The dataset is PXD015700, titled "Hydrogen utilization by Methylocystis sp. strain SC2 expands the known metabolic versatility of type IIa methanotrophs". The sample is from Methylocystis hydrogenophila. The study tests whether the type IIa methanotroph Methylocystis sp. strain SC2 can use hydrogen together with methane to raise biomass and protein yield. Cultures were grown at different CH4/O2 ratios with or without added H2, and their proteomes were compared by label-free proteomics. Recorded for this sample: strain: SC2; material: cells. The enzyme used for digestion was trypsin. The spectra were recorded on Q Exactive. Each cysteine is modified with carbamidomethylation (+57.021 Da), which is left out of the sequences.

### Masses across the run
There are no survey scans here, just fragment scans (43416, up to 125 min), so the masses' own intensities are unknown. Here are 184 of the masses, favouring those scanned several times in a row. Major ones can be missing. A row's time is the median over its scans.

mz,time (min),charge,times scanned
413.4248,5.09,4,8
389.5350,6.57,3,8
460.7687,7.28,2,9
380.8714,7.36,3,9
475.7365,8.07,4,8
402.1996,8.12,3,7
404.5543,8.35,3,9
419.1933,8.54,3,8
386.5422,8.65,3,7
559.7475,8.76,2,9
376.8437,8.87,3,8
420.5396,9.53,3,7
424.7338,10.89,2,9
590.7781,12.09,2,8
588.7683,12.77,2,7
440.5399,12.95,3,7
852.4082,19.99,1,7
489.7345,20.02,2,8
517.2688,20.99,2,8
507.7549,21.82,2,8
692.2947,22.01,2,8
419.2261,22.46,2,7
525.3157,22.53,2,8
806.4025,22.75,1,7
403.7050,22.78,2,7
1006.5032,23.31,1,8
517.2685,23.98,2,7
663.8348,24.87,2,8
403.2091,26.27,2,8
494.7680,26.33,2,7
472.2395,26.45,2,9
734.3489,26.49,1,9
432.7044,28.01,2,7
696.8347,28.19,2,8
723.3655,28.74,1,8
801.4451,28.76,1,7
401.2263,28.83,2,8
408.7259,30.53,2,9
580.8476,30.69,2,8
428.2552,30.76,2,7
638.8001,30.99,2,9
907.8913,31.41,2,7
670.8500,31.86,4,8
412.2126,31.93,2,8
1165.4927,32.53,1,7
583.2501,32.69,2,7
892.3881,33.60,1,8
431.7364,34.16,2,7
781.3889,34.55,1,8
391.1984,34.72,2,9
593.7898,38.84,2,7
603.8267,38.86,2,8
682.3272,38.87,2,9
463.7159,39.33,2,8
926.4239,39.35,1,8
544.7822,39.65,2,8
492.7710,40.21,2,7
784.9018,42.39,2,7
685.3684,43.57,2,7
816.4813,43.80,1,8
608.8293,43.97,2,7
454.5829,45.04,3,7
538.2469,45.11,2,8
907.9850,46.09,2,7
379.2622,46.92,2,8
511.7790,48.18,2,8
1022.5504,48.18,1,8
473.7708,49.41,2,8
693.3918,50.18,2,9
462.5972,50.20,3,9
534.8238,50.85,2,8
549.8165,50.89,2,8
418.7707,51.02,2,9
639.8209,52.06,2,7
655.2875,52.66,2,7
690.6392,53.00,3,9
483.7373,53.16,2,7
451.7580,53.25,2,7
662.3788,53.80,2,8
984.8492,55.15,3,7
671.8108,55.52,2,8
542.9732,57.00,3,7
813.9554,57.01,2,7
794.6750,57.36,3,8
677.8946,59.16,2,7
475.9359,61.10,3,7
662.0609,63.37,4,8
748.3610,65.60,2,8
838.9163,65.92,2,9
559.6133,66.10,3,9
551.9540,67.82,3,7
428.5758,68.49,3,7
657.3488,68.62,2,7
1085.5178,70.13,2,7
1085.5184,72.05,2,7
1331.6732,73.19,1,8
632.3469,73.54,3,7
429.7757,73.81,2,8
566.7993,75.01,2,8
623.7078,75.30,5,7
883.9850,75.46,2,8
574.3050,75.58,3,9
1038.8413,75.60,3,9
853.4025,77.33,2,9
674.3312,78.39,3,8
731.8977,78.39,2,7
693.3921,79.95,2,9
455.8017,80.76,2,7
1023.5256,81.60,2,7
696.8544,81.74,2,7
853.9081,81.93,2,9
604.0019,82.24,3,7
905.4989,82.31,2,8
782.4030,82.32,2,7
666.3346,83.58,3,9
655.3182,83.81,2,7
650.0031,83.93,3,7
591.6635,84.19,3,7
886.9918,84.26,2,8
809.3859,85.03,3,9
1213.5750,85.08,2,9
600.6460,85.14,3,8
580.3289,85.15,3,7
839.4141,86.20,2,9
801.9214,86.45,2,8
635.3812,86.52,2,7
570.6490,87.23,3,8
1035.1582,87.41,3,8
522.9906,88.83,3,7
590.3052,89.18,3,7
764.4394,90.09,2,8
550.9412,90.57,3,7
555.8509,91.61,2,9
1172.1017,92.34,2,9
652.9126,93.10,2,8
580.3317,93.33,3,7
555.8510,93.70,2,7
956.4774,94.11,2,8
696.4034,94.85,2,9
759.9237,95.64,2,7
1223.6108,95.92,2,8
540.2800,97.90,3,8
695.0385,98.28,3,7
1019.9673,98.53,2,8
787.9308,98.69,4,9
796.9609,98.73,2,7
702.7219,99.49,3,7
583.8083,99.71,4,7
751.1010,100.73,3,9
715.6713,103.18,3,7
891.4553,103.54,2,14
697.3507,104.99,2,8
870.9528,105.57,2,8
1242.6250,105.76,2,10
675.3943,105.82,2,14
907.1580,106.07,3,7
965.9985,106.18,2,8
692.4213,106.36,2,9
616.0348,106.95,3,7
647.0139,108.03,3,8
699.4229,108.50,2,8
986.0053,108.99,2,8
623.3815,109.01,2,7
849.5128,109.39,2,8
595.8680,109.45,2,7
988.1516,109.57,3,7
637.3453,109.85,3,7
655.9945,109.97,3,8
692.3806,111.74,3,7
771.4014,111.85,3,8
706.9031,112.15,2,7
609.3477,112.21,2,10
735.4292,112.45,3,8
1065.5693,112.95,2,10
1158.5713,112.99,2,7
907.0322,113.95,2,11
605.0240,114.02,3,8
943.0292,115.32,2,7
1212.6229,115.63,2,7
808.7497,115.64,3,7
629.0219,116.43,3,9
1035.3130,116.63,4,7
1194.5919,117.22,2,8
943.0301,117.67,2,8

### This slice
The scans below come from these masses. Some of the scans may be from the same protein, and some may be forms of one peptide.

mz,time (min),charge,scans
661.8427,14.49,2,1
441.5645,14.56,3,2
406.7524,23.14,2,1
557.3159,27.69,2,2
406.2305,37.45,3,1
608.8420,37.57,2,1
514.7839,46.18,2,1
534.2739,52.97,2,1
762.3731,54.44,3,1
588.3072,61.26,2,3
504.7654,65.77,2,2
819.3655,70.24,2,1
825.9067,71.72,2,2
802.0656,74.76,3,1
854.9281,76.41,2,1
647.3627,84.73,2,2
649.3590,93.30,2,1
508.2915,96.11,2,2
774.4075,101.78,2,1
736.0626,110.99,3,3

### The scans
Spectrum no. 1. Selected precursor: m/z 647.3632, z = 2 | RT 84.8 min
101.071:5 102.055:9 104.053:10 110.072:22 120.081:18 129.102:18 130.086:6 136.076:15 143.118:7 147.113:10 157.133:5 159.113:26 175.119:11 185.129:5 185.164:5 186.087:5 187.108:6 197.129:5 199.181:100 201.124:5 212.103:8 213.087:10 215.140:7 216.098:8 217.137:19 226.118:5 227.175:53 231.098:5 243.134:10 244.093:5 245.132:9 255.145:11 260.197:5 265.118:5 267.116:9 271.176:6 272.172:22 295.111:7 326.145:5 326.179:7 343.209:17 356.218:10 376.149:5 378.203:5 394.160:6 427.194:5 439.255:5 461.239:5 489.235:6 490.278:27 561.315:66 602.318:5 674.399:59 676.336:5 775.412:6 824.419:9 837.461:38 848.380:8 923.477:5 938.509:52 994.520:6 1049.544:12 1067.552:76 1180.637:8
Call: LLETYIAFAPR - 0.99
From: Carbamoyltransferase (F7D13_08330, A0ABX6EJJ1, Methylocystis rosea)
Labelled peaks:
| m/z | ion |
|---|---|
| 175.12 | y1 |
| 272.17 | y2 |
| 343.21 | y3 |
| 490.28 | y4 |
| 561.32 | y5 |
| 674.40 | y6 |
| 837.46 | y7 |
| 938.51 | y8 |
| 1067.55 | y9 |
| 1180.64 | y10 |
| 227.18 | b2 |
| 356.22 | b3 |
| 255.15 | y2-NH3 |
| 326.18 | y3-NH3 |
| 1049.54 | y9-H2O |
| 439.26 | b4-H2O |
| 602.32 | b5-H2O |
| 199.18 | a2 |
| 157.13 | internal IA-CO |
| 185.13 | internal IA |
| 213.09 | internal ET-H2O |
| 215.14 | internal LE-CO |
| 231.10 | internal ET |
| 243.13 | internal LE |
| 265.12 | internal TY |
| 376.15 | internal ETY-H2O |
| 378.20 | internal TYI |
| 394.16 | internal ETY |
| 102.06 | imm E |
| 120.08 | imm F |
| 136.08 | imm Y |

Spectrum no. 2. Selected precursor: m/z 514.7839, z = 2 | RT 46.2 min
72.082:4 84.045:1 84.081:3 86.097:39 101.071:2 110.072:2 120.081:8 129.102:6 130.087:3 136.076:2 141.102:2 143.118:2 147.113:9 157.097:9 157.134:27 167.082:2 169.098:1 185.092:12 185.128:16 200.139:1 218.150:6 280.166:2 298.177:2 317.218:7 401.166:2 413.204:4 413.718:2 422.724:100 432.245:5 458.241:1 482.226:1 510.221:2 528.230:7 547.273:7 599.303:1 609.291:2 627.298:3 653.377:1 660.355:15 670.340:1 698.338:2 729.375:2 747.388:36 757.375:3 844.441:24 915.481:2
Call: LAPSIDDVAK - 0.99
From: MoxR family ATPase (EHO51_06720, A0A3G8M394, Methylocystis rosea)
Labelled peaks:
| m/z | ion |
|---|---|
| 147.11 | y1 |
| 218.15 | y2 |
| 317.22 | y3 |
| 432.25 | y4 |
| 547.27 | y5 |
| 660.36 | y6 |
| 747.39 | y7 |
| 844.44 | y8 |
| 422.72 | y8 2+ |
| 915.48 | y9 |
| 458.24 | y9 2+ |
| 185.13 | b2 |
| 129.10 | y1-H2O |
| 130.09 | y1-NH3 |
| 200.14 | y2-H2O |
| 729.38 | y7-H2O |
| 413.72 | y8-H2O 2+ |
| 157.13 | a2 |
| 141.10 | internal AP-CO |
| 157.10 | internal PS-CO |
| 167.08 | internal PS-H2O |
| 169.10 | internal AP |
| 185.09 | internal PS |
| 280.17 | internal PSI-H2O |
| 298.18 | internal PSI |
| 401.17 | internal DDVA |
| 413.20 | internal PSID |
| 528.23 | internal PSIDD |
| 627.30 | internal PSIDDV |
| 72.08 | imm V |
| 84.08 | imm K-NH3 |
| 86.10 | imm L/I |

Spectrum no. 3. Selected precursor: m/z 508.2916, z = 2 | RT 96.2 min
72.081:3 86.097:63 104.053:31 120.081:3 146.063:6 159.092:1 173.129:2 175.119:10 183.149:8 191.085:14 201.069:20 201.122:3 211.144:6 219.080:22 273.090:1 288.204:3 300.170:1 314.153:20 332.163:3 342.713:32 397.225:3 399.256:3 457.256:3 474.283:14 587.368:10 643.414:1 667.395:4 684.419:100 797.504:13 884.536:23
Call: MSLPLWLR - 0.99
From: Carbamoyltransferase (F7D13_08330, A0ABX6EJJ1, Methylocystis rosea)
Labelled peaks:
| m/z | ion |
|---|---|
| 175.12 | y1 |
| 288.20 | y2 |
| 474.28 | y3 |
| 587.37 | y4 |
| 684.42 | y5 |
| 342.71 | y5 2+ |
| 797.50 | y6 |
| 399.26 | y6 2+ |
| 884.54 | y7 |
| 219.08 | b2 |
| 332.16 | b3 |
| 457.26 | y3-NH3 |
| 667.40 | y5-NH3 |
| 201.07 | b2-H2O |
| 314.15 | b3-H2O |
| 191.09 | a2 |
| 173.13 | internal SL-CO |
| 183.15 | internal LP-CO |
| 201.12 | internal SL |
| 211.14 | internal LP |
| 300.17 | internal LW |
| 397.23 | internal PLW |
| 86.10 | imm L/I |
| 104.05 | imm M |
| 159.09 | imm W |

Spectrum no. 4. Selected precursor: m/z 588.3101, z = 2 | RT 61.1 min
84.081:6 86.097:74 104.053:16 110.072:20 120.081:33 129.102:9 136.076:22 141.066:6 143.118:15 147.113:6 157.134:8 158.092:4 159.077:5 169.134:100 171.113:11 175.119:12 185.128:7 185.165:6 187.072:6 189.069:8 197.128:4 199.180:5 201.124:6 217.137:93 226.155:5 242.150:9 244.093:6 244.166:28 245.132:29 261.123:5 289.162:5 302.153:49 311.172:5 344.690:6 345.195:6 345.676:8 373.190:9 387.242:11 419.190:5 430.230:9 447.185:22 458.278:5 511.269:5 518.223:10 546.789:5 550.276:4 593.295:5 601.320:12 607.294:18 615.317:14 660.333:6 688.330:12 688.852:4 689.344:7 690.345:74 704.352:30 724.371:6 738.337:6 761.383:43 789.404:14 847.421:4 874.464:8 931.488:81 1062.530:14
Call: LMGLAPYGEPK - 0.99
From: Carbamoyltransferase (F7D13_08330, A0ABX6EJJ1, Methylocystis rosea)
Labelled peaks:
| m/z | ion |
|---|---|
| 147.11 | y1 |
| 244.17 | y2 |
| 430.23 | y4 |
| 593.30 | y5 |
| 690.35 | y6 |
| 345.68 | y6 2+ |
| 761.38 | y7 |
| 874.46 | y8 |
| 931.49 | y9 |
| 1062.53 | y10 |
| 245.13 | b2 |
| 302.15 | b3 |
| 129.10 | y1-H2O |
| 226.16 | y2-H2O |
| 217.14 | a2 |
| 143.12 | internal GL-CO |
| 157.13 | internal LA-CO |
| 159.08 | internal GE-CO |
| 171.11 | internal GL |
| 185.13 | internal LA |
| 187.07 | internal GE |
| 189.07 | internal MG |
| 242.15 | internal GLA |
| 261.12 | internal PY |
| 373.19 | internal MGLA |
| 447.19 | internal PYGE |
| 84.08 | imm K-NH3 |
| 86.10 | imm L/I |
| 104.05 | imm M |
| 136.08 | imm Y |

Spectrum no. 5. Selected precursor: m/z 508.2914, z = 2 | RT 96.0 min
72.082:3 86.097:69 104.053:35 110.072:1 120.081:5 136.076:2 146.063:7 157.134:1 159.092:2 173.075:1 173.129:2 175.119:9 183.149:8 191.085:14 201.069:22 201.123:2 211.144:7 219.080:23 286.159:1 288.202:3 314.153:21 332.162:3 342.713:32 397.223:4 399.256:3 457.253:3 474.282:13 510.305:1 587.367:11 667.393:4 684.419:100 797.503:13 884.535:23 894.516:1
Same precursor as scan 3 and at about the same time. Shared peaks include scan 3's y2, y3, y4, y5, y5 2+, y6, y6 2+ and y7.
Call: MSLPLWLR - 0.99
From: Carbamoyltransferase (F7D13_08330, A0ABX6EJJ1, Methylocystis rosea)
Labelled peaks:
| m/z | ion |
|---|---|
| 175.12 | y1 |
| 288.20 | y2 |
| 474.28 | y3 |
| 587.37 | y4 |
| 684.42 | y5 |
| 342.71 | y5 2+ |
| 797.50 | y6 |
| 399.26 | y6 2+ |
| 884.54 | y7 |
| 219.08 | b2 |
| 332.16 | b3 |
| 457.25 | y3-NH3 |
| 667.39 | y5-NH3 |
| 201.07 | b2-H2O |
| 314.15 | b3-H2O |
| 191.09 | a2 |
| 173.13 | internal SL-CO |
| 183.15 | internal LP-CO |
| 201.12 | internal SL |
| 211.14 | internal LP |
| 397.22 | internal PLW |
| 510.31 | internal LPLW |
| 86.10 | imm L/I |
| 104.05 | imm M |
| 159.09 | imm W |

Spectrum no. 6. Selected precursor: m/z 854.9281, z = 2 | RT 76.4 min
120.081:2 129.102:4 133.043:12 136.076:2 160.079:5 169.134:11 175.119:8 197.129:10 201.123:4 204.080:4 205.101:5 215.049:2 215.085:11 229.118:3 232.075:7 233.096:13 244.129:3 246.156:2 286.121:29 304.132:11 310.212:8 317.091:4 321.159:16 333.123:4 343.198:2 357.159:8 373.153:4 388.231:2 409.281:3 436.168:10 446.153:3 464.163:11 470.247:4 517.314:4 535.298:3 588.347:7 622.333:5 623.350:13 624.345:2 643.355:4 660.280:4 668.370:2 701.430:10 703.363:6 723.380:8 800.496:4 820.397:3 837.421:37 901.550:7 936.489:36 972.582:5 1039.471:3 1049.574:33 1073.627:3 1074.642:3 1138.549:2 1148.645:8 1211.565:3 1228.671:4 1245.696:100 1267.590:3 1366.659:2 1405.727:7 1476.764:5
Call: MTACPVLVNTSFNVR - 0.99
From: Carbamoyltransferase (F7D13_08330, A0ABX6EJJ1, Methylocystis rosea)
Labelled peaks:
| m/z | ion |
|---|---|
| 175.12 | y1 |
| 388.23 | y3 |
| 535.30 | y4 |
| 622.33 | y5 |
| 723.38 | y6 |
| 837.42 | y7 |
| 936.49 | y8 |
| 1049.57 | y9 |
| 1148.65 | y10 |
| 1245.70 | y11 |
| 623.35 | y11 2+ |
| 1405.73 | y12 |
| 703.36 | y12 2+ |
| 1476.76 | y13 |
| 233.10 | b2 |
| 304.13 | b3 |
| 464.16 | b4 |
| 660.28 | b6 |
| 820.40 | y7-NH3 |
| 1228.67 | y11-NH3 |
| 215.09 | b2-H2O |
| 286.12 | b3-H2O |
| 446.15 | b4-H2O |
| 205.10 | a2 |
| 436.17 | a4 |
| 169.13 | internal PV-CO |
| 197.13 | internal PV |
| 204.08 | internal AC-CO |
| 232.08 | internal AC |
| 310.21 | internal PVL |
| 333.12 | internal TAC |
| 357.16 | internal CPV |
| 409.28 | internal PVLV |
| 470.25 | internal CPVL |
| 120.08 | imm F |
| 133.04 | imm C(cam) |

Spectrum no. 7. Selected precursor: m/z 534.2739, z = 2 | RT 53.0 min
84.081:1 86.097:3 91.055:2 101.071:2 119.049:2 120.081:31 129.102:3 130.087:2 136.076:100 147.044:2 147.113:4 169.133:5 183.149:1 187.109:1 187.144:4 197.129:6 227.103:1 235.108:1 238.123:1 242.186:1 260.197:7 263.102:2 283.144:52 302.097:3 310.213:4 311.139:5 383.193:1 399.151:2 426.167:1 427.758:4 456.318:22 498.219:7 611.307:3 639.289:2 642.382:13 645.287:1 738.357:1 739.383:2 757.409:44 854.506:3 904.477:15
Call: YFDGEPVIK - 0.99
From: Small ribosomal subunit protein uS8 (rpsH, A0A3G8M6X4, Methylocystis rosea)
Labelled peaks:
| m/z | ion |
|---|---|
| 147.11 | y1 |
| 260.20 | y2 |
| 456.32 | y4 |
| 642.38 | y6 |
| 757.41 | y7 |
| 904.48 | y8 |
| 311.14 | b2 |
| 426.17 | b3 |
| 129.10 | y1-H2O |
| 130.09 | y1-NH3 |
| 242.19 | y2-H2O |
| 283.14 | a2 |
| 169.13 | internal PV-CO |
| 197.13 | internal PV |
| 227.10 | internal EP |
| 235.11 | internal FD-CO |
| 263.10 | internal FD |
| 302.10 | internal DGE |
| 310.21 | internal PVI |
| 383.19 | internal GEPV |
| 399.15 | internal DGEP |
| 84.08 | imm K-NH3 |
| 86.10 | imm L/I |
| 120.08 | imm F |
| 136.08 | imm Y |

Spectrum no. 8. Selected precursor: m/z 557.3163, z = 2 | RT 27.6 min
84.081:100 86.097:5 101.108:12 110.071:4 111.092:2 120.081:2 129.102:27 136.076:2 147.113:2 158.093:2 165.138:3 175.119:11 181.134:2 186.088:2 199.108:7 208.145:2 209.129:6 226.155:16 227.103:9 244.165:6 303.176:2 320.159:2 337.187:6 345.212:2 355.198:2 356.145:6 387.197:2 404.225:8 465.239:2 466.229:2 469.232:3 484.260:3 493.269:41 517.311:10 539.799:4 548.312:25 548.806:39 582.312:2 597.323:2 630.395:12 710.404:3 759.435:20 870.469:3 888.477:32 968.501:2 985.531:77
Call: KPEELLTQR - 0.99
From: Carbamoyltransferase (F7D13_08330, A0ABX6EJJ1, Methylocystis rosea)
Labelled peaks:
| m/z | ion |
|---|---|
| 175.12 | y1 |
| 303.18 | y2 |
| 404.23 | y3 |
| 517.31 | y4 |
| 630.40 | y5 |
| 759.44 | y6 |
| 888.48 | y7 |
| 985.53 | y8 |
| 493.27 | y8 2+ |
| 226.16 | b2 |
| 355.20 | b3 |
| 597.32 | b5 |
| 710.40 | b6 |
| 158.09 | y1-NH3 |
| 387.20 | y3-NH3 |
| 870.47 | y7-H2O |
| 968.50 | y8-NH3 |
| 484.26 | y8-H2O 2+ |
| 208.15 | b2-H2O |
| 209.13 | b2-NH3 |
| 337.19 | b3-H2O |
| 466.23 | b4-H2O |
| 101.11 | a1 |
| 548.31 | precursor-H2O 2+ |
| 548.81 | precursor-NH3 2+ |
| 199.11 | internal PE-CO |
| 227.10 | internal PE |
| 356.15 | internal PEE |
| 469.23 | internal PEEL |
| 582.31 | internal PEELL |
| 84.08 | imm K-NH3 |
| 86.10 | imm L/I |

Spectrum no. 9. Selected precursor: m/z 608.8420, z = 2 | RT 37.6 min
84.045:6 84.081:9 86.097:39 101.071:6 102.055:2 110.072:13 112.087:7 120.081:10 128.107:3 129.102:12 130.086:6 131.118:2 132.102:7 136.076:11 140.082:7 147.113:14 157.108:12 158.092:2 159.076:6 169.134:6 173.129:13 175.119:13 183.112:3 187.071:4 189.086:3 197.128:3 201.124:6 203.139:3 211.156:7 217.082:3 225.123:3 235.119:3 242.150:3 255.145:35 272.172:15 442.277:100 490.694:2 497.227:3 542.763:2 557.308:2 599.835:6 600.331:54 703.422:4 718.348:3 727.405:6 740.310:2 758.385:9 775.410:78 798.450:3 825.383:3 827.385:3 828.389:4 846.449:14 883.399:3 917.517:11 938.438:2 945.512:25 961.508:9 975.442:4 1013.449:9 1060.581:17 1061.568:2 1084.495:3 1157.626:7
Call: RVYAAVDAVPR - 0.99
From: Small ribosomal subunit protein uS8 (rpsH, A0A3G8M6X4, Methylocystis rosea)
Labelled peaks:
| m/z | ion |
|---|---|
| 175.12 | y1 |
| 272.17 | y2 |
| 442.28 | y4 |
| 557.31 | y5 |
| 727.41 | y7 |
| 798.45 | y8 |
| 961.51 | y9 |
| 1060.58 | y10 |
| 775.41 | b7 |
| 846.45 | b8 |
| 945.51 | b9 |
| 157.11 | y1-H2O |
| 158.09 | y1-NH3 |
| 255.15 | y2-NH3 |
| 758.39 | b7-NH3 |
| 917.52 | a9 |
| 599.84 | precursor-H2O 2+ |
| 600.33 | precursor-NH3 2+ |
| 159.08 | internal DA-CO |
| 169.13 | internal VP-CO |
| 187.07 | internal DA |
| 197.13 | internal VP |
| 242.15 | internal AAV |
| 112.09 | imm R-NH3 |
| 136.08 | imm Y |

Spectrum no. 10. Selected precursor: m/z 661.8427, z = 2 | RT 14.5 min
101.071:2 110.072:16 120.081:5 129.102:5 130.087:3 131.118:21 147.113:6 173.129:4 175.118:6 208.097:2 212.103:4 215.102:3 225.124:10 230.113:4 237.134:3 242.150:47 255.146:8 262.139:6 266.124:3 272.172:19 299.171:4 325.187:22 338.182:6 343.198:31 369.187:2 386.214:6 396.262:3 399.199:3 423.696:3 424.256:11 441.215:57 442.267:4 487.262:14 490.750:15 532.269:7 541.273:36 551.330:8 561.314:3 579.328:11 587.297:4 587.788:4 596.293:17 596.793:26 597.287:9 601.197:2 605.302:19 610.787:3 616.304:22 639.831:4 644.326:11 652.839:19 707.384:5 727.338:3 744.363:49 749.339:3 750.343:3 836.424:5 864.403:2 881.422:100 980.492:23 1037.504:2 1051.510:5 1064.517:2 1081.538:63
Call: IQTVHQETNPR - 0.99
From: Carbamoyltransferase (F7D13_08330, A0ABX6EJJ1, Methylocystis rosea)
Labelled peaks:
| m/z | ion |
|---|---|
| 175.12 | y1 |
| 272.17 | y2 |
| 386.21 | y3 |
| 487.26 | y4 |
| 616.30 | y5 |
| 744.36 | y6 |
| 881.42 | y7 |
| 441.22 | y7 2+ |
| 980.49 | y8 |
| 490.75 | y8 2+ |
| 1081.54 | y9 |
| 541.27 | y9 2+ |
| 605.30 | y10 2+ |
| 242.15 | b2 |
| 343.20 | b3 |
| 442.27 | b4 |
| 579.33 | b5 |
| 707.38 | b6 |
| 836.42 | b7 |
| 1051.51 | b9 |
| 255.15 | y2-NH3 |
| 369.19 | y3-NH3 |
| 727.34 | y6-NH3 |
| 864.40 | y7-NH3 |
| 1064.52 | y9-NH3 |
| 532.27 | y9-H2O 2+ |
| 596.29 | y10-H2O 2+ |
| 596.79 | y10-NH3 2+ |
| 225.12 | b2-NH3 |
| 325.19 | b3-H2O |
| 424.26 | b4-H2O |
| 561.31 | b5-H2O |
| 551.33 | a5 |
| 652.84 | precursor-H2O 2+ |
| 212.10 | internal NP |
| 230.11 | internal QT |
| 237.13 | internal VH |
| 266.12 | internal HQ |
| 338.18 | internal TVH |
| 101.07 | imm Q |
| 110.07 | imm H |

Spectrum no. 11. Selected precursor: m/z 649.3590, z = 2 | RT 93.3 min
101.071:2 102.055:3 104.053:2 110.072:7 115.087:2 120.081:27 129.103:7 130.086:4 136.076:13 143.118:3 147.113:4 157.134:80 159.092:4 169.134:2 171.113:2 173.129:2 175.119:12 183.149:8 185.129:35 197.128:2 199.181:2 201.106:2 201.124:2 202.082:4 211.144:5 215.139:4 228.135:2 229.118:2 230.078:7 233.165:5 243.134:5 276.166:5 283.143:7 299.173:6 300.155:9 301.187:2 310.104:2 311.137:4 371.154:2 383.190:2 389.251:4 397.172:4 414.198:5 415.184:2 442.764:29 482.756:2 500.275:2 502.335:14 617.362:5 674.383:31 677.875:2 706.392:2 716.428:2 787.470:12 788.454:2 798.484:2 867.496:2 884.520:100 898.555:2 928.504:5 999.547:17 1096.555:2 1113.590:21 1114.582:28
Call: AINDPLGDLLTR - 0.99
From: Small ribosomal subunit protein uS8 (rpsH, A0A3G8M6X4, Methylocystis rosea)
Labelled peaks:
| m/z | ion |
|---|---|
| 175.12 | y1 |
| 276.17 | y2 |
| 389.25 | y3 |
| 502.34 | y4 |
| 617.36 | y5 |
| 674.38 | y6 |
| 787.47 | y7 |
| 884.52 | y8 |
| 442.76 | y8 2+ |
| 999.55 | y9 |
| 500.28 | y9 2+ |
| 1113.59 | y10 |
| 185.13 | b2 |
| 299.17 | b3 |
| 414.20 | b4 |
| 867.50 | y8-NH3 |
| 1096.56 | y10-NH3 |
| 397.17 | b4-NH3 |
| 157.13 | a2 |
| 143.12 | internal LG-CO |
| 171.11 | internal LG |
| 183.15 | internal PL-CO |
| 197.13 | internal LT-H2O |
| 201.12 | internal DL-CO |
| 202.08 | internal ND-CO |
| 211.14 | internal PL |
| 215.14 | internal LT |
| 228.14 | internal IN |
| 229.12 | internal DL |
| 230.08 | internal ND |
| 383.19 | internal DPLG |

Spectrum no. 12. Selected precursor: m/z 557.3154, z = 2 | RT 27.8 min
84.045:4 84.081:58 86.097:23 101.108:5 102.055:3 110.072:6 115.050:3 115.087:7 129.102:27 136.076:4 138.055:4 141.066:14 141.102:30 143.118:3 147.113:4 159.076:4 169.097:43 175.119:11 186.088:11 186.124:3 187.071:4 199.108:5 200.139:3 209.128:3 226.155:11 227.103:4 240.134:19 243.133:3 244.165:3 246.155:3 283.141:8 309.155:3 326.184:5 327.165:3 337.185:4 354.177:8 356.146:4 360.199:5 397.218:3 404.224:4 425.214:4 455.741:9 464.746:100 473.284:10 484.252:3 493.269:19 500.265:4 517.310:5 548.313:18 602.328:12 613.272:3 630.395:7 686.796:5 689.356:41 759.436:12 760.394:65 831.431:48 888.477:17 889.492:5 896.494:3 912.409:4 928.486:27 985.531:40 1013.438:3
Same precursor as scan 8 and at about the same time. Recurring here: scan 8's y1, y3, y4, y5, y6, y7, y8 and y8 2+.
Call: KPEELLTQR - 0.99
From: Carbamoyltransferase (F7D13_08330, A0ABX6EJJ1, Methylocystis rosea)
Labelled peaks:
| m/z | ion |
|---|---|
| 175.12 | y1 |
| 404.22 | y3 |
| 517.31 | y4 |
| 630.40 | y5 |
| 759.44 | y6 |
| 888.48 | y7 |
| 985.53 | y8 |
| 493.27 | y8 2+ |
| 226.16 | b2 |
| 209.13 | b2-NH3 |
| 337.19 | b3-H2O |
| 101.11 | a1 |
| 548.31 | precursor-H2O 2+ |
| 356.15 | internal PEE |
| 84.05 | imm E-H2O |
| 84.08 | imm K-NH3 |
| 86.10 | imm L/I |
| 102.06 | imm E |
Likely also present: GGAPAASELNAR/2 at m/z 557.29, with b2 115.05, b3 186.09, y2 246.16, b4 283.14, b5 354.18, y3 360.20, b6 425.21, y4 473.28, y5 602.33, y6 689.36, y7 760.39, y8 831.43, y9 928.49

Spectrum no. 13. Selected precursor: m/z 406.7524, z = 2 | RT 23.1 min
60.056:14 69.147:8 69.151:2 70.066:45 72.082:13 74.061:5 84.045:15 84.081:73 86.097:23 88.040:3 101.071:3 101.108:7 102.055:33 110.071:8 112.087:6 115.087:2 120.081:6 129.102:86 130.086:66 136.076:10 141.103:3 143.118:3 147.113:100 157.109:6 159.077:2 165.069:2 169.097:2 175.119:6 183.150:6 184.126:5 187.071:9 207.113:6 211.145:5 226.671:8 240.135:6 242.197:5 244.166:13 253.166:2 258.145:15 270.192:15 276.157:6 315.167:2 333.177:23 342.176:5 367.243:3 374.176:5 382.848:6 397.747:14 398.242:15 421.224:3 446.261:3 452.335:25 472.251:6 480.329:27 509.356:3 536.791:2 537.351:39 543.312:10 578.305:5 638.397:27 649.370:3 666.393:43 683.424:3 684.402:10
Call: RLPIGEK - 0.99
From: MoxR family ATPase (EHO51_06720, A0A3G8M394, Methylocystis rosea)
Labelled peaks:
| m/z | ion |
|---|---|
| 147.11 | y1 |
| 276.16 | y2 |
| 333.18 | y3 |
| 446.26 | y4 |
| 543.31 | y5 |
| 270.19 | b2 |
| 367.24 | b3 |
| 480.33 | b4 |
| 537.35 | b5 |
| 666.39 | b6 |
| 129.10 | y1-H2O |
| 130.09 | y1-NH3 |
| 258.15 | y2-H2O |
| 315.17 | y3-H2O |
| 253.17 | b2-NH3 |
| 649.37 | b6-NH3 |
| 242.20 | a2 |
| 452.34 | a4 |
| 509.36 | a5 |
| 638.40 | a6 |
| 397.75 | precursor-H2O 2+ |
| 398.24 | precursor-NH3 2+ |
| 159.08 | internal GE-CO |
| 183.15 | internal LP-CO |
| 187.07 | internal GE |
| 211.15 | internal LP |
| 70.07 | imm P |
| 84.05 | imm E-H2O |
| 84.08 | imm K-NH3 |
| 86.10 | imm L/I |
| 101.11 | imm K |
| 102.06 | imm E |
| 112.09 | imm R-NH3 |

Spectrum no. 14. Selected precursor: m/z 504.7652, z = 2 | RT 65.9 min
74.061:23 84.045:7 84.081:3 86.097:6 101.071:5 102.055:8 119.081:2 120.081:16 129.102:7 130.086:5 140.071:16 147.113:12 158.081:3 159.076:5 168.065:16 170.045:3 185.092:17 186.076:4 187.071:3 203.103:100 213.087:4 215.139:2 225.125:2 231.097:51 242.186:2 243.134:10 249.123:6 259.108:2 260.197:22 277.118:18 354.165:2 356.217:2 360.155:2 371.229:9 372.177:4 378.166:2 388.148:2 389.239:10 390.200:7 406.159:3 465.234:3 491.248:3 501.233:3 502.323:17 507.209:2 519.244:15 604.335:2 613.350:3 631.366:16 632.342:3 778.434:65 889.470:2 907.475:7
Call: TEFEIELK - 0.99
From: Small ribosomal subunit protein uS8 (rpsH, A0A3G8M6X4, Methylocystis rosea)
Labelled peaks:
| m/z | ion |
|---|---|
| 147.11 | y1 |
| 260.20 | y2 |
| 389.24 | y3 |
| 502.32 | y4 |
| 631.37 | y5 |
| 778.43 | y6 |
| 907.48 | y7 |
| 231.10 | b2 |
| 378.17 | b3 |
| 507.21 | b4 |
| 129.10 | y1-H2O |
| 130.09 | y1-NH3 |
| 242.19 | y2-H2O |
| 371.23 | y3-H2O |
| 613.35 | y5-H2O |
| 889.47 | y7-H2O |
| 213.09 | b2-H2O |
| 360.16 | b3-H2O |
| 74.06 | a1 |
| 203.10 | a2 |
| 215.14 | internal EI-CO |
| 225.13 | internal EI-H2O |
| 243.13 | internal EI |
| 249.12 | internal EF-CO |
| 259.11 | internal EF-H2O |
| 277.12 | internal EF |
| 354.17 | internal EIE-H2O |
| 356.22 | internal IEL |
| 372.18 | internal EIE |
| 388.15 | internal EFE-H2O |
| 390.20 | internal FEI |
| 406.16 | internal EFE |
| 519.24 | internal EFEI |
| 84.05 | imm E-H2O |
| 84.08 | imm K-NH3 |
| 86.10 | imm L/I |
| 102.06 | imm E |
| 120.08 | imm F |

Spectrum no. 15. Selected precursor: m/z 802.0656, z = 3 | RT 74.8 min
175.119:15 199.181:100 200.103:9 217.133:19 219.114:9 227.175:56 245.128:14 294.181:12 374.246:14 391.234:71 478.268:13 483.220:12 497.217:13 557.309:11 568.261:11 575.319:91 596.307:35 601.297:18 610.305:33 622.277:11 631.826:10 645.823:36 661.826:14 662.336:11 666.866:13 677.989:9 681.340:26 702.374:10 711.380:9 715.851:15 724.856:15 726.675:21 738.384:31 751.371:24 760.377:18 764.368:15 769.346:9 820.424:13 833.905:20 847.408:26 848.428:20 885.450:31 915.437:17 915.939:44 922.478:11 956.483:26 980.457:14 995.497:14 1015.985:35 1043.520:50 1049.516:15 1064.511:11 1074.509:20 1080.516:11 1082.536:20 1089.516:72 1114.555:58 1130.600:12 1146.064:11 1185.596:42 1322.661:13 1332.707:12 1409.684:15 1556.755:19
Call: LLFAEHHFSHAASAFYPSPFK - 0.99
From: Carbamoyltransferase (F7D13_08330, A0ABX6EJJ1, Methylocystis rosea)
Labelled peaks:
| m/z | ion |
|---|---|
| 294.18 | y2 |
| 391.23 | y3 |
| 478.27 | y4 |
| 575.32 | y5 |
| 738.38 | y6 |
| 885.45 | y7 |
| 956.48 | y8 |
| 1043.52 | y9 |
| 1114.56 | y10 |
| 1185.60 | y11 |
| 1322.66 | y12 |
| 661.83 | y12 2+ |
| 1409.68 | y13 |
| 1556.76 | y14 |
| 847.41 | y15 2+ |
| 915.94 | y16 2+ |
| 980.46 | y17 2+ |
| 1015.99 | y18 2+ |
| 1089.52 | y19 2+ |
| 726.68 | y19 3+ |
| 1146.06 | y20 2+ |
| 764.37 | y20 3+ |
| 227.18 | b2 |
| 374.25 | b3 |
| 711.38 | b6 |
| 995.50 | b8 |
| 1082.54 | b9 |
| 610.31 | b10 2+ |
| 645.82 | b11 2+ |
| 681.34 | b12 2+ |
| 724.86 | b13 2+ |
| 760.38 | b14 2+ |
| 833.91 | b15 2+ |
| 915.44 | b16 2+ |
| 557.31 | y5-H2O |
| 1080.52 | y19-H2O 2+ |
| 601.30 | b10-H2O 2+ |
| 715.85 | b13-H2O 2+ |
| 751.37 | b14-H2O 2+ |
| 199.18 | a2 |
| 217.13 | internal PF-CO |
| 219.11 | internal FA |
| 245.13 | internal PF |

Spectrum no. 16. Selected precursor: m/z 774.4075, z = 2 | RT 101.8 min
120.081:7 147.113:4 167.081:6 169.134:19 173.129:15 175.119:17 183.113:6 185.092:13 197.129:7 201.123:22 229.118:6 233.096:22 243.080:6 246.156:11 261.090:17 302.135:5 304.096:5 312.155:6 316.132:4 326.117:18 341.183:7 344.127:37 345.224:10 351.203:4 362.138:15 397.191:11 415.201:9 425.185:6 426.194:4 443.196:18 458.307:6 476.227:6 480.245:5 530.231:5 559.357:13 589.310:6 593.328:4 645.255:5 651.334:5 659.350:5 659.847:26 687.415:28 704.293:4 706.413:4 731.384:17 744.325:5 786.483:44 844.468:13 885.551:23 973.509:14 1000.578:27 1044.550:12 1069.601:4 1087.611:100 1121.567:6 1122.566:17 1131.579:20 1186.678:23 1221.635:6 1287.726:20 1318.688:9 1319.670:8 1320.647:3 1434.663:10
Call: EMTVSDVVQTLVAR - 0.99
From: MoxR family ATPase (EHO51_06720, A0A3G8M394, Methylocystis rosea)
Labelled peaks:
| m/z | ion |
|---|---|
| 175.12 | y1 |
| 246.16 | y2 |
| 345.22 | y3 |
| 458.31 | y4 |
| 559.36 | y5 |
| 687.42 | y6 |
| 786.48 | y7 |
| 885.55 | y8 |
| 1000.58 | y9 |
| 1087.61 | y10 |
| 1186.68 | y11 |
| 1287.73 | y12 |
| 261.09 | b2 |
| 362.14 | b3 |
| 1069.60 | y10-H2O |
| 243.08 | b2-H2O |
| 344.13 | b3-H2O |
| 443.20 | b4-H2O |
| 530.23 | b5-H2O |
| 645.26 | b6-H2O |
| 744.33 | b7-H2O |
| 233.10 | a2 |
| 173.13 | internal TV-CO |
| 183.11 | internal TV-H2O |
| 201.12 | internal TV |
| 302.14 | internal VSD |
Likely also present: EVPVDNWLIEGFK/2 at m/z 773.40, with y1 147.11, b2 229.12, y3 351.20, y4 480.25, y5 593.33, y6 706.41, y9 1121.57

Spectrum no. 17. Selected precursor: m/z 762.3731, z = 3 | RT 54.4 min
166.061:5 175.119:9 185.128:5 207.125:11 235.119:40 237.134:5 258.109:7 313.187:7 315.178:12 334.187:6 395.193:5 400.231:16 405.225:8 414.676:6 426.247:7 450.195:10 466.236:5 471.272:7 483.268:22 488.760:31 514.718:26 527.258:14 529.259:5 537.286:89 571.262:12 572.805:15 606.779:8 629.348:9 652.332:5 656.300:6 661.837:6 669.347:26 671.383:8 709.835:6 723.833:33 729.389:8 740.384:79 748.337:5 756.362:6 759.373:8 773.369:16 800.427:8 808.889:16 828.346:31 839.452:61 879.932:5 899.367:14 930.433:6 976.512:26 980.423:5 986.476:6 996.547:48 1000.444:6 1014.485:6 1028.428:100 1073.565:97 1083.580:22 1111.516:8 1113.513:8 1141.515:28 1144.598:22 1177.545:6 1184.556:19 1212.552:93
Call: SARPDEGDAEIAPHVAWGPGPR - 0.99
From: MoxR family ATPase (EHO51_06720, A0A3G8M394, Methylocystis rosea)
Labelled peaks:
| m/z | ion |
|---|---|
| 175.12 | y1 |
| 426.25 | y4 |
| 483.27 | y5 |
| 669.35 | y6 |
| 740.38 | y7 |
| 839.45 | y8 |
| 976.51 | y9 |
| 488.76 | y9 2+ |
| 1073.57 | y10 |
| 537.29 | y10 2+ |
| 1144.60 | y11 |
| 572.81 | y11 2+ |
| 629.35 | y12 2+ |
| 729.39 | y14 2+ |
| 879.93 | y17 2+ |
| 315.18 | b3 |
| 527.26 | b5 |
| 656.30 | b6 |
| 828.35 | b8 |
| 414.68 | b8 2+ |
| 450.20 | b9 2+ |
| 1028.43 | b10 |
| 514.72 | b10 2+ |
| 1141.52 | b11 |
| 571.26 | b11 2+ |
| 1212.55 | b12 |
| 606.78 | b12 2+ |
| 723.83 | b14 2+ |
| 773.37 | b15 2+ |
| 808.89 | b16 2+ |
| 930.43 | b18 2+ |
| 466.24 | y5-NH3 |
| 1113.51 | a11 |
| 1184.56 | a12 |
| 185.13 | internal IA |
| 207.13 | internal PH-CO |
| 235.12 | internal PH |
| 237.13 | internal HV |
| 334.19 | internal PHV |
| 405.23 | internal APHV |

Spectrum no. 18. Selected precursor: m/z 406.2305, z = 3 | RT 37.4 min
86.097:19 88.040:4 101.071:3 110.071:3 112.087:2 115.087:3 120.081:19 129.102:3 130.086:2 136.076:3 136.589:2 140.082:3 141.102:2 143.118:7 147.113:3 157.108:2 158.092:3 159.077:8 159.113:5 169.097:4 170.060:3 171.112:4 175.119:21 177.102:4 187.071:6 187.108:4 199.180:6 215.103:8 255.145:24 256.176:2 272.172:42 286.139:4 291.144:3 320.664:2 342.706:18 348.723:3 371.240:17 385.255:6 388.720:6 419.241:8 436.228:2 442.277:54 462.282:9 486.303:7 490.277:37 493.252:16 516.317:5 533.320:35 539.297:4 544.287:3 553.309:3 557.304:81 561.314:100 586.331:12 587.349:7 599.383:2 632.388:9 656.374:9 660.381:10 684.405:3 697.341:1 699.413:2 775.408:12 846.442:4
The same neutral mass as scan 9, at another charge and at about the same time. The peaks in common include that scan's b7, b8, y1, y2, y4 and y5.
Call: RVYAAVDAVPR - 0.99
From: Small ribosomal subunit protein uS8 (rpsH, A0A3G8M6X4, Methylocystis rosea)
Labelled peaks:
| m/z | ion |
|---|---|
| 175.12 | y1 |
| 272.17 | y2 |
| 136.59 | y2 2+ |
| 371.24 | y3 |
| 442.28 | y4 |
| 557.30 | y5 |
| 656.37 | y6 |
| 256.18 | b2 |
| 419.24 | b3 |
| 490.28 | b4 |
| 561.31 | b5 |
| 660.38 | b6 |
| 775.41 | b7 |
| 846.44 | b8 |
| 157.11 | y1-H2O |
| 158.09 | y1-NH3 |
| 255.15 | y2-NH3 |
| 539.30 | y5-H2O |
| 120.08 | b2-NH3 2+ |
| 544.29 | b5-NH3 |
| 462.28 | a4 |
| 533.32 | a5 |
| 632.39 | a6 |
| 143.12 | internal AV-CO |
| 159.08 | internal DA-CO |
| 171.11 | internal AV |
| 187.07 | internal DA |
| 187.11 | internal VD-CO |
| 215.10 | internal VD |
| 286.14 | internal AVD |
| 88.04 | imm D |
| 112.09 | imm R-NH3 |
| 136.08 | imm Y |

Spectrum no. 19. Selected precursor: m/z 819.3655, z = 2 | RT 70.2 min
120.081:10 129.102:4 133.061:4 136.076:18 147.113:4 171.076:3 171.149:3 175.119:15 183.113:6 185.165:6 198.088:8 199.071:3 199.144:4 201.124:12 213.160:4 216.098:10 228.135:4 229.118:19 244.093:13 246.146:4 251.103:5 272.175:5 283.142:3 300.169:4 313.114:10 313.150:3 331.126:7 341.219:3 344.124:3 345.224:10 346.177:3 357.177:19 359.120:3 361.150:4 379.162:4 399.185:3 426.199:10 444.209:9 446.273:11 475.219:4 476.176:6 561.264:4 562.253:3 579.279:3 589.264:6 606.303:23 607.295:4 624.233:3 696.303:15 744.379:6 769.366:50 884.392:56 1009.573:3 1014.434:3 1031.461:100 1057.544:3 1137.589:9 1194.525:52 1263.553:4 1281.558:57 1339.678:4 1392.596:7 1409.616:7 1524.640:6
Call: LDQSYFDYCTGLR - 0.99
From: Carbamoyltransferase (F7D13_08330, A0ABX6EJJ1, Methylocystis rosea)
Labelled peaks:
| m/z | ion |
|---|---|
| 175.12 | y1 |
| 345.22 | y3 |
| 446.27 | y4 |
| 606.30 | y5 |
| 769.37 | y6 |
| 884.39 | y7 |
| 1031.46 | y8 |
| 1194.53 | y9 |
| 1281.56 | y10 |
| 1409.62 | y11 |
| 1524.64 | y12 |
| 229.12 | b2 |
| 357.18 | b3 |
| 444.21 | b4 |
| 1263.55 | y10-H2O |
| 1392.60 | y11-NH3 |
| 696.30 | y11-H2O 2+ |
| 426.20 | b4-H2O |
| 589.26 | b5-H2O |
| 201.12 | a2 |
| 198.09 | internal QS-H2O |
| 216.10 | internal QS |
| 244.09 | internal DQ |
| 251.10 | internal SY |
| 313.11 | internal DQS-H2O |
| 331.13 | internal DQS |
| 361.15 | internal QSY-H2O |
| 379.16 | internal QSY |
| 120.08 | imm F |
| 136.08 | imm Y |

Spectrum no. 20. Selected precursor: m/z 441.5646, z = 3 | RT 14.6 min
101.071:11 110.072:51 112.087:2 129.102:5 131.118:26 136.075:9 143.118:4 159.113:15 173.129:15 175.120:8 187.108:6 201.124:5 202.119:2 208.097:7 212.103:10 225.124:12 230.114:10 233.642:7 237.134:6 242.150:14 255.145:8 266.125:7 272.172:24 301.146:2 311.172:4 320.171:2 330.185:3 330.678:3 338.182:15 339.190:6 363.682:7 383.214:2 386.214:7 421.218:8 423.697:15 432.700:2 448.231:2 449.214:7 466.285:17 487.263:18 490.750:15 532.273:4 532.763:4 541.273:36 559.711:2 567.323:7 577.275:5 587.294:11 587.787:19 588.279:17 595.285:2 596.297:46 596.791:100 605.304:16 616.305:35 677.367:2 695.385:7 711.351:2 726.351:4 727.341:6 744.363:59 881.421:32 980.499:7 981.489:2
The same neutral mass as scan 10, at another charge and at about the same time. Recurring here: that scan's y4, y5, y6, y7, y8, y8 2+, y9 2+ and y10 2+.
Call: IQTVHQETNPR - 0.99
From: Carbamoyltransferase (F7D13_08330, A0ABX6EJJ1, Methylocystis rosea)
Labelled peaks:
| m/z | ion |
|---|---|
| 175.12 | y1 |
| 272.17 | y2 |
| 386.21 | y3 |
| 487.26 | y4 |
| 616.31 | y5 |
| 744.36 | y6 |
| 881.42 | y7 |
| 980.50 | y8 |
| 490.75 | y8 2+ |
| 541.27 | y9 2+ |
| 605.30 | y10 2+ |
| 242.15 | b2 |
| 255.15 | y2-NH3 |
| 726.35 | y6-H2O |
| 727.34 | y6-NH3 |
| 363.68 | y6-H2O 2+ |
| 432.70 | y7-NH3 2+ |
| 532.27 | y9-H2O 2+ |
| 532.76 | y9-NH3 2+ |
| 596.30 | y10-H2O 2+ |
| 596.79 | y10-NH3 2+ |
| 225.12 | b2-NH3 |
| 173.13 | internal TV-CO |
| 201.12 | internal TV |
| 202.12 | internal QT-CO |
| 212.10 | internal NP |
| 230.11 | internal QT |
| 237.13 | internal VH |
| 266.13 | internal HQ |
| 320.17 | internal TVH-H2O |
| 338.18 | internal TVH |
| 101.07 | imm Q |
| 110.07 | imm H |
| 112.09 | imm R-NH3 |

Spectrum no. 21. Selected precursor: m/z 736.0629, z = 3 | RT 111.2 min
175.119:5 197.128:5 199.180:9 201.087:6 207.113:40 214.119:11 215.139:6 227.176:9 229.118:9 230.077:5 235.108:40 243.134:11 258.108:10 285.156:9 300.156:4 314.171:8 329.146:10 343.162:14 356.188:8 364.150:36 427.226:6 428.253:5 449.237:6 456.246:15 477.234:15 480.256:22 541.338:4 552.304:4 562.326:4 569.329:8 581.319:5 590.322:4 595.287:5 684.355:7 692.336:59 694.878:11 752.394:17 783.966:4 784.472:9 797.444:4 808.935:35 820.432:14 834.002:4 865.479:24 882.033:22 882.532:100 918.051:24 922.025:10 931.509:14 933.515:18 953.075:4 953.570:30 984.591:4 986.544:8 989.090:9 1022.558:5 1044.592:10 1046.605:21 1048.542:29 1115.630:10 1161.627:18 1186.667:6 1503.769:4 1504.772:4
Call: no reliable match

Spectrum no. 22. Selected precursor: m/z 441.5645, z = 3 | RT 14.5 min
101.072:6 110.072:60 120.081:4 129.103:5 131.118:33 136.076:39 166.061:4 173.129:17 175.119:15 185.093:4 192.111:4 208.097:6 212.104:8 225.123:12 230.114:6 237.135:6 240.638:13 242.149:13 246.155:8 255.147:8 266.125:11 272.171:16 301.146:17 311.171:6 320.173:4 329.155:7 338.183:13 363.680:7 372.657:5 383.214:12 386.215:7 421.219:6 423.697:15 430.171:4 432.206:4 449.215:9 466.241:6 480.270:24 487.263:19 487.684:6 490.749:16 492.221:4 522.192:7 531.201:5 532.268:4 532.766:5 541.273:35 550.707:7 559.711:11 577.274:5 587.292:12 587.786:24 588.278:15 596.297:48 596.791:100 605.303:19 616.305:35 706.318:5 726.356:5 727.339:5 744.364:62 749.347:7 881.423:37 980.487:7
The same precursor as scan 20 and at about the same time. Shared peaks include scan 20's y4, y5, y6, y7, y8, y8 2+, y9 2+ and y10 2+.
Call: IQTVHQETNPR - 0.99
From: Carbamoyltransferase (F7D13_08330, A0ABX6EJJ1, Methylocystis rosea)
Labelled peaks:
| m/z | ion |
|---|---|
| 175.12 | y1 |
| 272.17 | y2 |
| 386.22 | y3 |
| 487.26 | y4 |
| 616.31 | y5 |
| 744.36 | y6 |
| 881.42 | y7 |
| 980.49 | y8 |
| 490.75 | y8 2+ |
| 541.27 | y9 2+ |
| 605.30 | y10 2+ |
| 242.15 | b2 |
| 255.15 | y2-NH3 |
| 726.36 | y6-H2O |
| 727.34 | y6-NH3 |
| 363.68 | y6-H2O 2+ |
| 432.21 | y7-H2O 2+ |
| 532.27 | y9-H2O 2+ |
| 532.77 | y9-NH3 2+ |
| 596.30 | y10-H2O 2+ |
| 596.79 | y10-NH3 2+ |
| 225.12 | b2-NH3 |
| 212.10 | internal NP |
| 230.11 | internal QT |
| 237.14 | internal VH |
| 266.13 | internal HQ |
| 320.17 | internal TVH-H2O |
| 338.18 | internal TVH |
| 466.24 | internal QTVH |
| 101.07 | imm Q |
| 110.07 | imm H |

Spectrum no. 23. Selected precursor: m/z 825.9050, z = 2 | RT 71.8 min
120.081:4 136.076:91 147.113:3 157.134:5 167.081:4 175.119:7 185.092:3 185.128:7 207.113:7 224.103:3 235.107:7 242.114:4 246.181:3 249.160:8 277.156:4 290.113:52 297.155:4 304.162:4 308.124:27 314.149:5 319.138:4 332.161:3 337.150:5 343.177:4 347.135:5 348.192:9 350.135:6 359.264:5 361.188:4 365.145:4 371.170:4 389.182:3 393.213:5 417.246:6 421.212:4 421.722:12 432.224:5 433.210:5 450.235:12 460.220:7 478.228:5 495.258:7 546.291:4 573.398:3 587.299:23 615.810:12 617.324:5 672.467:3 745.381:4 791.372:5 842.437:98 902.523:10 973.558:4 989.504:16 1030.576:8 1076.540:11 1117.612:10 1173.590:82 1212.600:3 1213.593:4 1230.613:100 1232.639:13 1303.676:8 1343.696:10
Call: GSYLGPSFPQAEIER - 0.99
From: Carbamoyltransferase (F7D13_08330, A0ABX6EJJ1, Methylocystis rosea)
Labelled peaks:
| m/z | ion |
|---|---|
| 175.12 | y1 |
| 304.16 | y2 |
| 417.25 | y3 |
| 546.29 | y4 |
| 617.32 | y5 |
| 745.38 | y6 |
| 842.44 | y7 |
| 421.72 | y7 2+ |
| 989.50 | y8 |
| 495.26 | y8 2+ |
| 1076.54 | y9 |
| 1173.59 | y10 |
| 587.30 | y10 2+ |
| 1230.61 | y11 |
| 615.81 | y11 2+ |
| 1343.70 | y12 |
| 308.12 | b3 |
| 421.21 | b4 |
| 478.23 | b5 |
| 1212.60 | y11-H2O |
| 1213.59 | y11-NH3 |
| 290.11 | b3-H2O |
| 460.22 | b5-H2O |
| 791.37 | b8-H2O |
| 393.21 | a4 |
| 450.24 | a5 |
| 167.08 | internal PS-H2O |
| 185.09 | internal PS |
| 207.11 | internal SF-CO |
| 224.10 | internal GPS-H2O |
| 235.11 | internal SF |
| 242.11 | internal GPS |
| 249.16 | internal YL-CO |
| 277.16 | internal YL |
| 297.16 | internal PQA |
| 314.15 | internal PSF-H2O |
| 332.16 | internal PSF |
| 389.18 | internal GPSF |
| 120.08 | imm F |
| 136.08 | imm Y |

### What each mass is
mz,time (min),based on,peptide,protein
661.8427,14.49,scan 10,IQTVHQETNPR,Carbamoyltransferase (A0ABX6EJJ1)
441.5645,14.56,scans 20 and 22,IQTVHQETNPR,Carbamoyltransferase (A0ABX6EJJ1)
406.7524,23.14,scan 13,RLPIGEK,MoxR family ATPase (A0A3G8M394)
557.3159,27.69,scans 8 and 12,KPEELLTQR,Carbamoyltransferase (A0ABX6EJJ1)
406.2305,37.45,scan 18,RVYAAVDAVPR,rpsH
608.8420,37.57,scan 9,RVYAAVDAVPR,rpsH
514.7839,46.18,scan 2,LAPSIDDVAK,MoxR family ATPase (A0A3G8M394)
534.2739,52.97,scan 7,YFDGEPVIK,rpsH
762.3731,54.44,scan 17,SARPDEGDAEIAPHVAWGPGPR,MoxR family ATPase (A0A3G8M394)
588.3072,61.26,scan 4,LMGLAPYGEPK,Carbamoyltransferase (A0ABX6EJJ1)
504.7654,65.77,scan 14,TEFEIELK,rpsH
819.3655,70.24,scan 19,LDQSYFDYCTGLR,Carbamoyltransferase (A0ABX6EJJ1)
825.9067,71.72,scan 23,GSYLGPSFPQAEIER,Carbamoyltransferase (A0ABX6EJJ1)
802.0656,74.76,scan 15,LLFAEHHFSHAASAFYPSPFK,Carbamoyltransferase (A0ABX6EJJ1)
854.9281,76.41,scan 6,MTACPVLVNTSFNVR,Carbamoyltransferase (A0ABX6EJJ1)
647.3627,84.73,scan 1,LLETYIAFAPR,Carbamoyltransferase (A0ABX6EJJ1)
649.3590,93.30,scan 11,AINDPLGDLLTR,rpsH
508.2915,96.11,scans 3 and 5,MSLPLWLR,Carbamoyltransferase (A0ABX6EJJ1)
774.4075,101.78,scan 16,EMTVSDVVQTLVAR,MoxR family ATPase (A0A3G8M394)
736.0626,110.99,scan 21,unlabelled,-

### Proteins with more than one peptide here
- Scans 1, 3, 4, 5, 6, 8, 10, 12, 15, 19, 20, 22 and 23: 9 peptides of Carbamoyltransferase (F7D13_08330, A0ABX6EJJ1, Methylocystis rosea). These scans cover residues 76-86, 93-100, 126-146, 206-216, 236-248, 264-272, 368-382, 526-536 and 547-561 of its 611 residues.
- Scans 2, 13, 16 and 17: 4 peptides of MoxR family ATPase (EHO51_06720, A0A3G8M394, Methylocystis rosea). These scans cover residues 234-240, 251-272, 291-300 and 319-332 of its 334 residues.
- Scans 7, 9, 11, 14 and 18: 4 peptides of Small ribosomal subunit protein uS8 (rpsH, A0A3G8M6X4, Methylocystis rosea). These scans cover residues 2-13, 59-75 and 86-96 of its 132 residues.